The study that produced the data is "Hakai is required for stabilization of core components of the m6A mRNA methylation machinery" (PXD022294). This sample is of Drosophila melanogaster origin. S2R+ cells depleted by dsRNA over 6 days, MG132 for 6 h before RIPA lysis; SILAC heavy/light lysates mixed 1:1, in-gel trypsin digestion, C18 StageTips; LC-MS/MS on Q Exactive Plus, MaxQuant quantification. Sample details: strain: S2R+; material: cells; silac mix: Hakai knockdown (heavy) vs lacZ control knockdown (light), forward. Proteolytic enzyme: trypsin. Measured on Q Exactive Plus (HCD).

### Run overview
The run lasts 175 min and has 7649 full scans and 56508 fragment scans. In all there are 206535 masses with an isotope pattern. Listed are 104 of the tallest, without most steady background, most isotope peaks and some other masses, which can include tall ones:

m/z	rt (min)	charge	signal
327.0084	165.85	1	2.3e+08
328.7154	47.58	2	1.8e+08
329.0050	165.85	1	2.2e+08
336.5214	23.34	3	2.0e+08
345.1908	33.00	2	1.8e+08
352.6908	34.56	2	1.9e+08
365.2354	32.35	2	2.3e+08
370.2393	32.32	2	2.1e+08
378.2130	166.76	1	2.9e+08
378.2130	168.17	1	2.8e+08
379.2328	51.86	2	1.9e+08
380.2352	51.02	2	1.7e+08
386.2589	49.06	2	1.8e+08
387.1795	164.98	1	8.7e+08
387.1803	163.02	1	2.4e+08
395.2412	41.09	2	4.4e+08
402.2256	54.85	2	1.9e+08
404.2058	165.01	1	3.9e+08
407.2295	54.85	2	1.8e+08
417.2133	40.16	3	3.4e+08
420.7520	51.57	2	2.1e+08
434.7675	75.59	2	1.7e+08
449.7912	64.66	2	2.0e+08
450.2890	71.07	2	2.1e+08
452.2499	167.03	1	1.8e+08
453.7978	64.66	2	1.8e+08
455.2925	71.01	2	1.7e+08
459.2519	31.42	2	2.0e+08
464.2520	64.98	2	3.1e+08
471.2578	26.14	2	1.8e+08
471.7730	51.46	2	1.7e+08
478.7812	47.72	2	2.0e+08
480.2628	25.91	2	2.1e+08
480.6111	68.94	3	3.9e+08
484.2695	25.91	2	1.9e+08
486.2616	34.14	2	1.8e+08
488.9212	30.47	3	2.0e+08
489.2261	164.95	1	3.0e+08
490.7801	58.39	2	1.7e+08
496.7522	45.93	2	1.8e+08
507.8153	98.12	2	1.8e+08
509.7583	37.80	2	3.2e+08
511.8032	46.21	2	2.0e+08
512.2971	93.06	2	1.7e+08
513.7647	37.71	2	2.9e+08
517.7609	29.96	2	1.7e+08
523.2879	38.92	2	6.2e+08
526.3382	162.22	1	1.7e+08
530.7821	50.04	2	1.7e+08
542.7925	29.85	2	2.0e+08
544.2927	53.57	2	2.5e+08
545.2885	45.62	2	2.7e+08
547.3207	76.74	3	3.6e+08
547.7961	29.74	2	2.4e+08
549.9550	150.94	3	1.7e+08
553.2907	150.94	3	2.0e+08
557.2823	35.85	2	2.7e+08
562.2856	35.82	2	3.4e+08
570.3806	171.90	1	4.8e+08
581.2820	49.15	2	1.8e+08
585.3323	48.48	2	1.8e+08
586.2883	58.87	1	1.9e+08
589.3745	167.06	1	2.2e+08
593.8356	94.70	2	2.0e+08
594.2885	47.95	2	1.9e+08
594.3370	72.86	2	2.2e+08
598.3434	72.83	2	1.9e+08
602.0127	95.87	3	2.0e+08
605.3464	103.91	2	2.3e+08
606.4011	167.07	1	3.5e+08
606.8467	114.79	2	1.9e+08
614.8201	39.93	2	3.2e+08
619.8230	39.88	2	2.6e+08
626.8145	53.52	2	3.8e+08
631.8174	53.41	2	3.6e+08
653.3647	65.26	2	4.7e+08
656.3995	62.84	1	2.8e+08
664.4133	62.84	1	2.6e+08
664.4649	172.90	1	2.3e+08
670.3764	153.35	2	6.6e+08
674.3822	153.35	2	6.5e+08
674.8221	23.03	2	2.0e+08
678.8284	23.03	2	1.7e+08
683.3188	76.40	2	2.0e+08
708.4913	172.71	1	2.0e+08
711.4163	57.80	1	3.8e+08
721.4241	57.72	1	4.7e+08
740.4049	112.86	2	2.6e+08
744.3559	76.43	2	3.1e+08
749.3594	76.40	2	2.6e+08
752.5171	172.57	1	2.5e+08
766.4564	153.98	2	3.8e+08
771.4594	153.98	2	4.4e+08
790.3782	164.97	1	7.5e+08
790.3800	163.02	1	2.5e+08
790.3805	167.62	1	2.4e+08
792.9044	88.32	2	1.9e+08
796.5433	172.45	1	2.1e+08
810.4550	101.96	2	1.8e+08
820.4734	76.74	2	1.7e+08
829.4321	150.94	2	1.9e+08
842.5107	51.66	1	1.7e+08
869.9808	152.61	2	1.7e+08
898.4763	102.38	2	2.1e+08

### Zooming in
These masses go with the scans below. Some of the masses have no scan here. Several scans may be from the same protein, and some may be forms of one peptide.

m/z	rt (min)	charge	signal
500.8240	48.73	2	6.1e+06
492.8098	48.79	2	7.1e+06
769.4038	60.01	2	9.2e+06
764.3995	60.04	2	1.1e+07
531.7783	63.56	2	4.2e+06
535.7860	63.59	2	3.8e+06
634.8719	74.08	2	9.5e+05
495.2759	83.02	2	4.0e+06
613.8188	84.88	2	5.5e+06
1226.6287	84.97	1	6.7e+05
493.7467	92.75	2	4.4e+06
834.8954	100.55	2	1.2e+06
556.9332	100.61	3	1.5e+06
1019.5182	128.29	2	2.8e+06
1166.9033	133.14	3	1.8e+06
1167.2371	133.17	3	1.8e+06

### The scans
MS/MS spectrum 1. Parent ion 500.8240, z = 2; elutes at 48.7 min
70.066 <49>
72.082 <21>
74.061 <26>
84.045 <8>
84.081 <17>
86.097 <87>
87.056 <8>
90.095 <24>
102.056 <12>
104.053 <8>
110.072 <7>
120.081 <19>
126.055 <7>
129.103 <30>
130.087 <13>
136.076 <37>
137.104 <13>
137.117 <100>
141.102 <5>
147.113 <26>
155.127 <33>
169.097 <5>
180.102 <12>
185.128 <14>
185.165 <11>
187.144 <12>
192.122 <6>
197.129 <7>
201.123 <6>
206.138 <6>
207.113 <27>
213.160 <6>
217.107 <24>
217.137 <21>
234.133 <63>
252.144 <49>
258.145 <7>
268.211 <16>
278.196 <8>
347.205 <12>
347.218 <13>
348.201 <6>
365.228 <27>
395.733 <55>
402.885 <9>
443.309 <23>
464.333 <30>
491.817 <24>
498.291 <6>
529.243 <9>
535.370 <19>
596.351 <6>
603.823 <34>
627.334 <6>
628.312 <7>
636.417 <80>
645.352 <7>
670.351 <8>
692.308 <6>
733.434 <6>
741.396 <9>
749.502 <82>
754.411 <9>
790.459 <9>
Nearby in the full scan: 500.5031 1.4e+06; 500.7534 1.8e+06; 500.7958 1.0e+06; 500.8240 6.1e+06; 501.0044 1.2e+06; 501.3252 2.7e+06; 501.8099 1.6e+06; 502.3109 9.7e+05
Proposed sequence: DK(+8)LTAPVLK(+8) 0.99
Assignments:
| m/z | ion |
|---|---|
| 70.066 | immonium P |
| 72.082 | immonium V |
| 74.061 | immonium T |
| 86.097 | immonium L/I |
| 137.117 | y1-H2O |
| 141.102 | internal AP-CO |
| 155.127 | y1 |
| 169.097 | internal AP |
| 185.165 | internal VL-CO |
| 197.129 | internal PV |
| 213.160 | internal VL |
| 234.133 | b2-H2O |
| 252.144 | b2 |
| 268.211 | y2 |
| 347.218 | b3-H2O |
| 348.201 | b3-NH3 |
| 365.228 | b3 |
| 443.309 | y8++ |
| 464.333 | y4 |
| 491.817 | prec-H2O++ |
| 535.370 | y5 |
| 636.417 | y6 |
| 733.434 | b7 |
| 749.502 | y7 |

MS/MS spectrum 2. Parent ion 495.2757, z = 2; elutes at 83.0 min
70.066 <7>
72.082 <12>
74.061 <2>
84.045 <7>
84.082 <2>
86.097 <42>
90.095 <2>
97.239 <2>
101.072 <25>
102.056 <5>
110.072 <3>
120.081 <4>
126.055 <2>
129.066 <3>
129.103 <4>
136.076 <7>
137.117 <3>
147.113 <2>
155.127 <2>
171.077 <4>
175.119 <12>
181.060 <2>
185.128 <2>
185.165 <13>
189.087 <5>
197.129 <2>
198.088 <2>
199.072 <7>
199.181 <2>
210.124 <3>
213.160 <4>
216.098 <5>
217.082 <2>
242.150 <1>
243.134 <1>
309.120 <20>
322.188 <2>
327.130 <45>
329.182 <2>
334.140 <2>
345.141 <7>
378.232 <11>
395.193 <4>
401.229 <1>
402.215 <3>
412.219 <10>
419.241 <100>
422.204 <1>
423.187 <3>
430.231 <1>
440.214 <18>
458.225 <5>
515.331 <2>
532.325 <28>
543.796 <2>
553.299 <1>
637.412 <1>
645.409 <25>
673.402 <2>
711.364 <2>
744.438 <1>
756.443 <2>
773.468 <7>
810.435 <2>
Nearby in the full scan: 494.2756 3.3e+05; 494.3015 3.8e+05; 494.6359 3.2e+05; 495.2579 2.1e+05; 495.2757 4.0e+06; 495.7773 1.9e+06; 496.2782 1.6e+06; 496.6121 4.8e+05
Proposed sequence: ESQR(+10)QR(+10)R(+10) 0.85; else anything else 0.15
Assignments:
| m/z | ion |
|---|---|
| 84.045 | immonium E-H2O |
| 101.072 | immonium Q |
| 102.056 | a1 |
| 185.128 | y1 |
| 189.087 | a2 |
| 199.072 | b2-H2O |
| 217.082 | b2 |
| 327.130 | b3-H2O |
| 345.141 | b3 |
| 645.409 | y4 |
| 756.443 | y5-NH3 |
| 773.468 | y5 |

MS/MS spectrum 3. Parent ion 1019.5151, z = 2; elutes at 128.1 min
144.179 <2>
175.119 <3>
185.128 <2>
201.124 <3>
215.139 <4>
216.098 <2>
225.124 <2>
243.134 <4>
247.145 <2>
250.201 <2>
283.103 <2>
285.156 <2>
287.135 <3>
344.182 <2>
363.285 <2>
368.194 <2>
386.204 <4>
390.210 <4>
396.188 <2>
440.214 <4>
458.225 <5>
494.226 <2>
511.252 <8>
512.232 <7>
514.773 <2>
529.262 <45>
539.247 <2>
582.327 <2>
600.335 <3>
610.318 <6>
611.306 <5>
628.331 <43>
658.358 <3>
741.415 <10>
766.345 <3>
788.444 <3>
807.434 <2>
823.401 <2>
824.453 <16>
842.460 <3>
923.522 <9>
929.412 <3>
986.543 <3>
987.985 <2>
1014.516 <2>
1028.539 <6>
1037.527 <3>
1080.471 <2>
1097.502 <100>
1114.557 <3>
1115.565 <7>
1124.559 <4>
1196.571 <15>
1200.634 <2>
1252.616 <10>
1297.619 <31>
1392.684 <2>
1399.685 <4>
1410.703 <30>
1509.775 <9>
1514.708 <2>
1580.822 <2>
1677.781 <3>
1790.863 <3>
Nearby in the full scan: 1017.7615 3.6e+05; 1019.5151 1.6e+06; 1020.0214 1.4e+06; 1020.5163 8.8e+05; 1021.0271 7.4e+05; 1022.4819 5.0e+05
Proposed sequence: unknown

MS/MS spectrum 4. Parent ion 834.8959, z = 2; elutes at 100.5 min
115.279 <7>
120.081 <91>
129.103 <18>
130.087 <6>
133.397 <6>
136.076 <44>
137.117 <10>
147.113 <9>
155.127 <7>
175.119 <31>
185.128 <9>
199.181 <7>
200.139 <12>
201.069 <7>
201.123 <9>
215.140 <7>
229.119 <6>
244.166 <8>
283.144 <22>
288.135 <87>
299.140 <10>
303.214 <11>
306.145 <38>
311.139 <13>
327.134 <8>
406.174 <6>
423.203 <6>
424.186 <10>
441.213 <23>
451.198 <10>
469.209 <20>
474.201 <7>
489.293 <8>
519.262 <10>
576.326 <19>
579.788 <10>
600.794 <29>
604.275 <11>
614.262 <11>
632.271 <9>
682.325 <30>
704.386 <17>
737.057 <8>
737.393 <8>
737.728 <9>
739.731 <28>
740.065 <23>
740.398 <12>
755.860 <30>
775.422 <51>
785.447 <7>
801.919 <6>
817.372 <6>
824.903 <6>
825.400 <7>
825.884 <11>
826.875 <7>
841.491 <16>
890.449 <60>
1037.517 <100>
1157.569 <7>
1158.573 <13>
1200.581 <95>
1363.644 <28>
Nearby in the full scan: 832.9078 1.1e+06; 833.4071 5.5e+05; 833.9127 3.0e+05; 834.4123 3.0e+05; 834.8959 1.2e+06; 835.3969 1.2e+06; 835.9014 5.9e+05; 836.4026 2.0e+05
Proposed sequence: GTFYYFDAQSWKR 0.99
Assignments:
| m/z | ion |
|---|---|
| 120.081 | immonium F |
| 136.076 | immonium Y |
| 175.119 | y1 |
| 283.144 | internal FY-CO |
| 288.135 | b3-H2O |
| 299.140 | internal YY-CO |
| 303.214 | y2 |
| 306.145 | b3 |
| 311.139 | internal FY |
| 327.134 | internal YY |
| 441.213 | a4 |
| 451.198 | b4-H2O |
| 469.209 | b4 |
| 474.201 | internal FYY |
| 489.293 | y3 |
| 519.262 | y8++ |
| 576.326 | y4 |
| 600.794 | y9++ |
| 604.275 | a5 |
| 614.262 | b5-H2O |
| 632.271 | b5 |
| 682.325 | y10++ |
| 704.386 | y5 |
| 755.860 | y11++ |
| 775.422 | y6 |
| 825.884 | prec-H2O++ |
| 890.449 | y7 |
| 1037.517 | y8 |
| 1200.581 | y9 |
| 1363.644 | y10 |

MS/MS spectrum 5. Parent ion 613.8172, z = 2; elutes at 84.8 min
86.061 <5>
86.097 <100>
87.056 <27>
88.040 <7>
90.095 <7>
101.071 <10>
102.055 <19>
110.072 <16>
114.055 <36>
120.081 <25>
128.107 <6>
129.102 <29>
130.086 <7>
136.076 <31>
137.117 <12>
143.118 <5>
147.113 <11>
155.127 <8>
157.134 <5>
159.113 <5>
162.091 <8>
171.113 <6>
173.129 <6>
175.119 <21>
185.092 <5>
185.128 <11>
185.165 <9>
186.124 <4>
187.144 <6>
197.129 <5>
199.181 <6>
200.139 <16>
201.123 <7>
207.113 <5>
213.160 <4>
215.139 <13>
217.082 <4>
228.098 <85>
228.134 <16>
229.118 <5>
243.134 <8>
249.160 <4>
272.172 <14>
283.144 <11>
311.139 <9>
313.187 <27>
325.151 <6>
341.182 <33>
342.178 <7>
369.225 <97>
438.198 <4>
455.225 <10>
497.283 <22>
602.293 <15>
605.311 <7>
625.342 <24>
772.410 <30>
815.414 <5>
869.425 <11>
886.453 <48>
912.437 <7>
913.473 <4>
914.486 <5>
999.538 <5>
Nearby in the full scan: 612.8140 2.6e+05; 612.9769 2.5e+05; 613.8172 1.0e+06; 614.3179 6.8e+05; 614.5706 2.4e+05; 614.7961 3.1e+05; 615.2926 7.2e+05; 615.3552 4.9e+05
Proposed sequence: (ac)-ANLNFQQPPR 0.99
Assignments:
| m/z | ion |
|---|---|
| 86.061 | a1 |
| 86.097 | immonium L/I |
| 87.056 | immonium N |
| 101.071 | immonium Q |
| 114.055 | b1 |
| 120.081 | immonium F |
| 175.119 | y1 |
| 200.139 | internal NL-CO |
| 228.098 | b2 |
| 228.134 | internal NL |
| 272.172 | y2 |
| 313.187 | a3 |
| 341.182 | b3 |
| 342.178 | internal NLN |
| 369.225 | y3 |
| 438.198 | b4-NH3 |
| 455.225 | b4 |
| 497.283 | y4 |
| 602.293 | b5 |
| 625.342 | y5 |
| 772.410 | y6 |
| 869.425 | y7-NH3 |
| 886.453 | y7 |
| 999.538 | y8 |

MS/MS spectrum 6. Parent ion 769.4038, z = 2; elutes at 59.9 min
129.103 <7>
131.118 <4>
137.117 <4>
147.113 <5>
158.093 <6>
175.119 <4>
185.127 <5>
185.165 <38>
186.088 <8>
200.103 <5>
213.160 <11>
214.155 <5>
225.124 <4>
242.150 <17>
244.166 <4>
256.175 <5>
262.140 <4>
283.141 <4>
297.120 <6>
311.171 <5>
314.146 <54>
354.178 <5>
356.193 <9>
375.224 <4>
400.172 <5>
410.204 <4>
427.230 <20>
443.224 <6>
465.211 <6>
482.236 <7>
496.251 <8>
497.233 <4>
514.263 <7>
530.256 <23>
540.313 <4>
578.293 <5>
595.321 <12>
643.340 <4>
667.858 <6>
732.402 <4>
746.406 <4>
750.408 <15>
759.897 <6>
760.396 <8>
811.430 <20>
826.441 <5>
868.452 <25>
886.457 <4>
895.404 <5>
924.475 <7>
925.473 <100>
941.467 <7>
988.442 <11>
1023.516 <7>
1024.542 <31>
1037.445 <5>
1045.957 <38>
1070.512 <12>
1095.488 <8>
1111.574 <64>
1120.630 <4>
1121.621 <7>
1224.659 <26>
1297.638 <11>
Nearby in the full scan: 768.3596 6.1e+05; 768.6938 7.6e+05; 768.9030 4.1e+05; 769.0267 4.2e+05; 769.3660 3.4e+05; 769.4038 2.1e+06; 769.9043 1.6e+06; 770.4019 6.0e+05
Proposed sequence: NAQLSVGGPAISSGNR(+10) 0.99
Assignments:
| m/z | ion |
|---|---|
| 158.093 | a2 |
| 185.127 | y1 |
| 186.088 | b2 |
| 200.103 | internal AQ |
| 214.155 | internal QL-CO |
| 242.150 | internal QL |
| 283.141 | internal GGPA |
| 297.120 | b3-NH3 |
| 311.171 | internal VGGP |
| 314.146 | b3 |
| 356.193 | y3 |
| 410.204 | b4-NH3 |
| 427.230 | b4 |
| 443.224 | y4 |
| 496.251 | b5-H2O |
| 497.233 | b5-NH3 |
| 514.263 | b5 |
| 530.256 | y5 |
| 595.321 | b6-H2O |
| 643.340 | y6 |
| 667.858 | y14-H2O++ |
| 760.396 | prec-H2O++ |
| 811.430 | y8 |
| 868.452 | y9 |
| 925.473 | y10 |
| 1024.542 | y11 |
| 1111.574 | y12 |
| 1224.659 | y13 |

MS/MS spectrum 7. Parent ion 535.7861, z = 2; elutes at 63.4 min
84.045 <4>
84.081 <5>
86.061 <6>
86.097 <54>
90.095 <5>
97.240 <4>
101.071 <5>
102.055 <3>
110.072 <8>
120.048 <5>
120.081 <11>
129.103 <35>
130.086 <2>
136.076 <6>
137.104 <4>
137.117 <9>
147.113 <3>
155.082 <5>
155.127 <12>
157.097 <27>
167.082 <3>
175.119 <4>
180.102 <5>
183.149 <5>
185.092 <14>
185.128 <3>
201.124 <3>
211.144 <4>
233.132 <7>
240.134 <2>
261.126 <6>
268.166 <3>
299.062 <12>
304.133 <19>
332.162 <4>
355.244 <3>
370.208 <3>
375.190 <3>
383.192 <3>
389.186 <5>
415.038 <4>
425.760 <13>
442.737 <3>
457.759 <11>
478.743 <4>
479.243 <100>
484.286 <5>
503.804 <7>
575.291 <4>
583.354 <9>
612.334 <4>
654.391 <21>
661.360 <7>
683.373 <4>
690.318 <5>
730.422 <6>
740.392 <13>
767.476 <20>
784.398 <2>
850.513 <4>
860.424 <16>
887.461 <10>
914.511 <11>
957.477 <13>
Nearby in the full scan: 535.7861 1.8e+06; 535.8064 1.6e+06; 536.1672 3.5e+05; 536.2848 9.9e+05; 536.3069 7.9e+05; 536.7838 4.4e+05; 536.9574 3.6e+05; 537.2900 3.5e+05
Proposed sequence: IPGIDQYEK(+8) 0.99
Assignments:
| m/z | ion |
|---|---|
| 84.045 | immonium E-H2O |
| 86.097 | immonium L/I |
| 101.071 | immonium Q |
| 102.055 | immonium E |
| 136.076 | immonium Y |
| 137.117 | y1-H2O |
| 155.127 | y1 |
| 183.149 | a2 |
| 211.144 | b2 |
| 268.166 | b3 |
| 383.192 | internal PGID |
| 479.243 | y8++ |
| 575.291 | y4 |
| 690.318 | y5 |
| 860.424 | y7 |
| 957.477 | y8 |

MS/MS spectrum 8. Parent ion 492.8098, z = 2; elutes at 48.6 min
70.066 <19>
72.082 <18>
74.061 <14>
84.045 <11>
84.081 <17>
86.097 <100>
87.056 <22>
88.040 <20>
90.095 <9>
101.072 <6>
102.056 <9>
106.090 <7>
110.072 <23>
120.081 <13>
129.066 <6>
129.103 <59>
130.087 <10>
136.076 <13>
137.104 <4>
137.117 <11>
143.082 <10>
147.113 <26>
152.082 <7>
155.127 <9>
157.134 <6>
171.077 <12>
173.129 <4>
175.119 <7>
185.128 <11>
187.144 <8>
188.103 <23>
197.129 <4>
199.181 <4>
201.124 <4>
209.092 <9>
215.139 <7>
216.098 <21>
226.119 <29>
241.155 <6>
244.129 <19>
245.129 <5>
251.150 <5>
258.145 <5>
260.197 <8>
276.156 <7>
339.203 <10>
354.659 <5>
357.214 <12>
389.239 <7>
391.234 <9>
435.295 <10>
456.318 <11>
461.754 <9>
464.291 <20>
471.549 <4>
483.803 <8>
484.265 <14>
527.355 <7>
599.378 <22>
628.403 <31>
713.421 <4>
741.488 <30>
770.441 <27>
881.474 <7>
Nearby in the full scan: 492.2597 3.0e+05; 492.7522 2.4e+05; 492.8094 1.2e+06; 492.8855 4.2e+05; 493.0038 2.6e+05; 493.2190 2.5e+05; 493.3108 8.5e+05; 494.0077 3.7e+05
Proposed sequence: DKLTAPVLK 0.99
Assignments:
| m/z | ion |
|---|---|
| 70.066 | immonium P |
| 72.082 | immonium V |
| 74.061 | immonium T |
| 84.081 | immonium K-NH3 |
| 86.097 | immonium L/I |
| 88.040 | a1 |
| 129.103 | y1-H2O |
| 130.087 | y1-NH3 |
| 147.113 | y1 |
| 187.144 | internal LT-CO |
| 197.129 | internal PV |
| 215.139 | internal LT |
| 226.119 | b2-H2O |
| 244.129 | b2 |
| 260.197 | y2 |
| 339.203 | b3-H2O |
| 357.214 | b3 |
| 435.295 | y8++ |
| 456.318 | y4 |
| 483.803 | prec-H2O++ |
| 527.355 | y5 |
| 628.403 | y6 |
| 741.488 | y7 |

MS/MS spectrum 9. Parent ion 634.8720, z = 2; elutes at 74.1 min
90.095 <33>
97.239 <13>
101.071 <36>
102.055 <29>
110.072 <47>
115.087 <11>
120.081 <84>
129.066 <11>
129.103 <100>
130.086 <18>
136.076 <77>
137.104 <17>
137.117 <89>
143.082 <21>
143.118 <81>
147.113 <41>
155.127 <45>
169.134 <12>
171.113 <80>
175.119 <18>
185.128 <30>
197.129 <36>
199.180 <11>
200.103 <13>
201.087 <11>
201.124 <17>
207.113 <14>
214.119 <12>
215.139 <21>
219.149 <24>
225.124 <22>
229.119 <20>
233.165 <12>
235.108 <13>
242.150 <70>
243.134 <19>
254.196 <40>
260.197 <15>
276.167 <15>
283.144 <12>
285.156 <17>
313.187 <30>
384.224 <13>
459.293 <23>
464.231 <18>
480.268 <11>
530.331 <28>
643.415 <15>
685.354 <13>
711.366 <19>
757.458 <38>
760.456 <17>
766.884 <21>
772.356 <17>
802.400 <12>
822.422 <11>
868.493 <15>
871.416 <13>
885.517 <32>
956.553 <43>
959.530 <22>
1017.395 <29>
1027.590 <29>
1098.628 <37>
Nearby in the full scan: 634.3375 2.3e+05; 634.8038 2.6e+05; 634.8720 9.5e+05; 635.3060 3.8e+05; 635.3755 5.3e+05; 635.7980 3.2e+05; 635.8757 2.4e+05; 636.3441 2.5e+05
Proposed sequence: AVAAAQNLAAQLK 0.99
Assignments:
| m/z | ion |
|---|---|
| 101.071 | immonium Q |
| 129.103 | y1-H2O |
| 130.086 | y1-NH3 |
| 143.118 | a2 |
| 147.113 | y1 |
| 171.113 | b2 |
| 214.119 | internal AAA |
| 242.150 | b3 |
| 260.197 | y2 |
| 313.187 | b4 |
| 384.224 | b5 |
| 459.293 | y4 |
| 530.331 | y5 |
| 643.415 | y6 |
| 757.458 | y7 |
| 868.493 | y8-NH3 |
| 885.517 | y8 |
| 956.553 | y9 |
| 1027.590 | y10 |
| 1098.628 | y11 |

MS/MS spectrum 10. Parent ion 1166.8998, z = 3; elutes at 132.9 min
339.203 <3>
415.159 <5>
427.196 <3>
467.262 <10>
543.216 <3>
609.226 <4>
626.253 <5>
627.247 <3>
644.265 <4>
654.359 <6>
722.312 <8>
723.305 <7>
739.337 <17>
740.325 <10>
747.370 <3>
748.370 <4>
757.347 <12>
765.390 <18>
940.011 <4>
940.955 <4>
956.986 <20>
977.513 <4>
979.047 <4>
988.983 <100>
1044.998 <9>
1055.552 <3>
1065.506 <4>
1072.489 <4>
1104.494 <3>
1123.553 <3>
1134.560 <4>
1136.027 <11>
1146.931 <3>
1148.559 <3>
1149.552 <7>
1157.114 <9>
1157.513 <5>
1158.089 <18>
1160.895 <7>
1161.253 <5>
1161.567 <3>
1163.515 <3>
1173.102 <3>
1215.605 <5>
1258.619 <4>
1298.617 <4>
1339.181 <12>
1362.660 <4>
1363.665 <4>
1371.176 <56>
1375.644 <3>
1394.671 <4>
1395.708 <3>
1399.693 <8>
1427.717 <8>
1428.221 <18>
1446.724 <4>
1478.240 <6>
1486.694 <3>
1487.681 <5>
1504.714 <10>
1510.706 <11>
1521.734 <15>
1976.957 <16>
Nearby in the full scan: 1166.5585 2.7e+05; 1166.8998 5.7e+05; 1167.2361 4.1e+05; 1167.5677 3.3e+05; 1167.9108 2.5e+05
Proposed sequence: GQNDQTLPQSNPLQPPGSKPYGNFFTSFGM(ox)VK via the M+1 peak 0.90
Assignments:
| m/z | ion |
|---|---|
| 339.203 | internal LPQ |
| 415.159 | b4 |
| 427.196 | internal PQSN |
| 467.262 | internal PPGSK |
| 543.216 | b5 |
| 626.253 | b6-H2O |
| 644.265 | b6 |
| 739.337 | b7-H2O |
| 740.325 | b7-NH3 |
| 757.347 | b7 |
| 956.986 | y18-CH4SO++ |
| 988.983 | y18++ |
| 1158.089 | y21++ |
| 1160.895 | prec-NH3+++ |
| 1258.619 | y23++ |
| 1339.181 | y25-CH4SO++ |
| 1362.660 | y25-NH3++ |
| 1371.176 | y25++ |
| 1427.717 | y26++ |
| 1428.221 | y26++ M+1 |
| 1478.240 | y27++ |
| 1504.714 | b14-NH3 |
| 1510.706 | y13 |
| 1521.734 | b14 |
| 1976.957 | y18 |

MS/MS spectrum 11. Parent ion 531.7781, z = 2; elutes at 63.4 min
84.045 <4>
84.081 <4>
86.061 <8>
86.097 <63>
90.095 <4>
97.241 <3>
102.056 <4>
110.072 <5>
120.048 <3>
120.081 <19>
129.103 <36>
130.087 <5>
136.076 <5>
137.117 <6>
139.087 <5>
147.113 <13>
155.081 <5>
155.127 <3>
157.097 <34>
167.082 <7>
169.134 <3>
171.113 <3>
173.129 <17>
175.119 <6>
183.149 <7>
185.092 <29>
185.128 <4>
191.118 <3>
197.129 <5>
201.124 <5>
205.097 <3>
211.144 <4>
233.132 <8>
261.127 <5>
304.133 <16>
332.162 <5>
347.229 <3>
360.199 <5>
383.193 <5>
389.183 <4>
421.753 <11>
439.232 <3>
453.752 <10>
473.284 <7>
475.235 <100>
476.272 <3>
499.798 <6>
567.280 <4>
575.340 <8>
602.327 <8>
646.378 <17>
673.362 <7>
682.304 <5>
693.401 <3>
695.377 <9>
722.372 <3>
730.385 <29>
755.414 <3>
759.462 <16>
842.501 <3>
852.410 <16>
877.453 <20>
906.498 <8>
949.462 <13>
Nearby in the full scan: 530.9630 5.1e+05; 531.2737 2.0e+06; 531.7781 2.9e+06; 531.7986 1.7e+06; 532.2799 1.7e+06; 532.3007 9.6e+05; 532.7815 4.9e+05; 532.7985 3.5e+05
Against scan 7, this peptide measures about 8.02 Da lighter. Recurring here: that scan's b2. Shifted by that mass: scan 7's y1 to 147.113, y4 to 567.280, y5 to 682.304, y7 to 852.410, y8 to 949.462.
Proposed sequence: IPGIDQYEK 0.99
Assignments:
| m/z | ion |
|---|---|
| 84.045 | immonium E-H2O |
| 84.081 | immonium K-NH3 |
| 86.097 | immonium L/I |
| 102.056 | immonium E |
| 129.103 | y1-H2O |
| 130.087 | y1-NH3 |
| 136.076 | immonium Y |
| 147.113 | y1 |
| 183.149 | a2 |
| 211.144 | b2 |
| 383.193 | internal PGID |
| 475.235 | y8++ |
| 567.280 | y4 |
| 682.304 | y5 |
| 852.410 | y7 |
| 949.462 | y8 |
Likely also present: GVM(ox)LAVETVK [z=2] - b2 157.097, b3 304.133, y3 347.229, y4 476.272, y5 575.340, y6 646.378, y7 759.462, y8 906.498

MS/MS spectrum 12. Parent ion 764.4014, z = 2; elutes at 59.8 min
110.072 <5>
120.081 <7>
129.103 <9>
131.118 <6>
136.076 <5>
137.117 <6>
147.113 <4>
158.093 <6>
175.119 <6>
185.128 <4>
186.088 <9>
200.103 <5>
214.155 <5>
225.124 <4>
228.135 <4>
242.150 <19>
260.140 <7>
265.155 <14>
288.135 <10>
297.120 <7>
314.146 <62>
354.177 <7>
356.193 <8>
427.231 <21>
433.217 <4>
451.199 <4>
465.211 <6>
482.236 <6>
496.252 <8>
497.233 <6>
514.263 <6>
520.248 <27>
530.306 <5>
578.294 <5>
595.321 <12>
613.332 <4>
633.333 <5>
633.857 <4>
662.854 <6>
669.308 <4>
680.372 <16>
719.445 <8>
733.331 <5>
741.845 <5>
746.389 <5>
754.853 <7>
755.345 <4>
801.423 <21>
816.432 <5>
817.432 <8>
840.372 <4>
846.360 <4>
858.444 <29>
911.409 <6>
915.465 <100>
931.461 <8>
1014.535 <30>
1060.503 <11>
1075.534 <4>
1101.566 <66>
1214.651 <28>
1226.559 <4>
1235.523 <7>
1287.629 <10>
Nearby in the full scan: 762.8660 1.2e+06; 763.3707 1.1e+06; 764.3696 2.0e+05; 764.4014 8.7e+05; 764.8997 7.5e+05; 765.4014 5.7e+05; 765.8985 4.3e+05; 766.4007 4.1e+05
Compared with scan 6, this peptide measures about 10.00 Da lighter. The peaks in common include that scan's b2, b3, b4 and b5. Shifted by that mass: scan 6's y1 to 175.119, y4 to 433.217, y5 to 520.248, y6 to 633.333, y8 to 801.423.
Proposed sequence: NAQLSVGGPAISSGNR 0.99
Assignments:
| m/z | ion |
|---|---|
| 158.093 | a2 |
| 175.119 | y1 |
| 185.128 | internal AI |
| 186.088 | b2 |
| 200.103 | internal AQ |
| 214.155 | internal QL-CO |
| 242.150 | internal QL |
| 297.120 | b3-NH3 |
| 314.146 | b3 |
| 427.231 | b4 |
| 433.217 | y4 |
| 496.252 | b5-H2O |
| 497.233 | b5-NH3 |
| 514.263 | b5 |
| 520.248 | y5 |
| 595.321 | b6-H2O |
| 613.332 | b6 |
| 633.333 | y6 |
| 662.854 | y14-H2O++ |
| 801.423 | y8 |
| 858.444 | y9 |
| 915.465 | y10 |
| 1014.535 | y11 |
| 1101.566 | y12 |
| 1214.651 | y13 |

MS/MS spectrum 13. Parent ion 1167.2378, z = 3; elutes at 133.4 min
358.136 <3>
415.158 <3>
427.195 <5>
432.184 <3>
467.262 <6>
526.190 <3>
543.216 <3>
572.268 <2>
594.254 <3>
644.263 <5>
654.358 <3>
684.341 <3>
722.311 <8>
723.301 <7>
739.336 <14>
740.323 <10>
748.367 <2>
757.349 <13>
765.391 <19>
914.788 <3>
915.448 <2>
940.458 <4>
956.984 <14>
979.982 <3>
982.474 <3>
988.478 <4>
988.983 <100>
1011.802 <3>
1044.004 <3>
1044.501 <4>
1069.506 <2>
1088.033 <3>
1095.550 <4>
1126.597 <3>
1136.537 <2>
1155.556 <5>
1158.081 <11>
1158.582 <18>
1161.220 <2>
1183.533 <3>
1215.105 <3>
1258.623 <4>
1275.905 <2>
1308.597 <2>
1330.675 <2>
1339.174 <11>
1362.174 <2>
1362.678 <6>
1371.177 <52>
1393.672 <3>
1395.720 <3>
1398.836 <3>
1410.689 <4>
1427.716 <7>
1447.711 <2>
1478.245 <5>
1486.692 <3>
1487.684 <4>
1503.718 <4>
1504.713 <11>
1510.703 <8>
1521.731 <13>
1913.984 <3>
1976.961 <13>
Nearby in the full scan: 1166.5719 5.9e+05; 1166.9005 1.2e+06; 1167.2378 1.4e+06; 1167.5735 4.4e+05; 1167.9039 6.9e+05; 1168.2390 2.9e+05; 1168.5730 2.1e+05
Proposed sequence: GQNDQTLPQSNPLQPPGSKPYGNFFTSFGM(ox)VK via the M+2 peak 0.90
Assignments:
| m/z | ion |
|---|---|
| 358.136 | internal QND |
| 415.158 | b4 |
| 427.195 | internal PQSN |
| 467.262 | internal PPGSK |
| 526.190 | b5-NH3 |
| 543.216 | b5 |
| 644.263 | b6 |
| 684.341 | y6 |
| 739.336 | b7-H2O |
| 740.323 | b7-NH3 |
| 757.349 | b7 |
| 940.458 | y17++ |
| 956.984 | y18-CH4SO++ |
| 979.982 | y18-H2O++ |
| 988.983 | y18++ |
| 1044.004 | y19-H2O++ |
| 1044.501 | y19-NH3++ |
| 1158.081 | y21++ |
| 1158.582 | y21++ M+1 |
| 1183.533 | b11 |
| 1215.105 | y22++ |
| 1258.623 | y23++ |
| 1339.174 | y25-CH4SO++ |
| 1362.174 | y25-H2O++ |
| 1362.678 | y25-H2O++ M+1 |
| 1371.177 | y25++ |
| 1393.672 | b13 |
| 1395.720 | y26-CH4SO++ |
| 1427.716 | y26++ |
| 1478.245 | y27++ |
| 1503.718 | b14-H2O |
| 1504.713 | b14-NH3 |
| 1510.703 | y13 |
| 1521.731 | b14 |
| 1976.961 | y18 |

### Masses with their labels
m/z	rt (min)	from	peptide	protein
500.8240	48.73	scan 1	DK(+8)LTAPVLK(+8)	Rga
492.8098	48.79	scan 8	DKLTAPVLK	Rga
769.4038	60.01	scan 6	NAQLSVGGPAISSGNR(+10)	Rga
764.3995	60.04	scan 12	NAQLSVGGPAISSGNR	Rga
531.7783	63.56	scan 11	IPGIDQYEK	Rga
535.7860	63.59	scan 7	IPGIDQYEK(+8)	Rga
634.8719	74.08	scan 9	AVAAAQNLAAQLK	Uncharacterized protein, isoform D (A0A0B4KF34)
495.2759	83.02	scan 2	ESQR(+10)QR(+10)R(+10)	Uncharacterized protein, isoform D (A0A0B4KF34)
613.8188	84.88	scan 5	(ac)-ANLNFQQPPR	Rga
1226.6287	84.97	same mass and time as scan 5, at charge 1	(ac)-ANLNFQQPPR	Rga
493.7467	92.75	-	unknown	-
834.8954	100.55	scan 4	GTFYYFDAQSWKR	Rga
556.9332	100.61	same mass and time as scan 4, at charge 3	GTFYYFDAQSWKR	Rga
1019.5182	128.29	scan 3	unknown	-
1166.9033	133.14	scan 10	GQNDQTLPQSNPLQPPGSKPYGNFFTSFGM(ox)VK via the M+1 peak	Rga
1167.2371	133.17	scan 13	GQNDQTLPQSNPLQPPGSKPYGNFFTSFGM(ox)VK via the M+2 peak	Rga

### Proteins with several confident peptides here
- Scans 1, 4, 5, 6, 7, 8, 10, 11, 12 and 13: 6 peptides of Regulator of gene activity (Rga, Q94547). These scans cover residues 2-11, 77-92, 173-204, 478-486, 531-539 and 546-558 of its 585 residues.
- Scans 2 and 9: 2 peptides of Uncharacterized protein, isoform D (CG12167, A0A0B4KF34). These scans cover residues 40-52 and 573-579 of its 835 residues.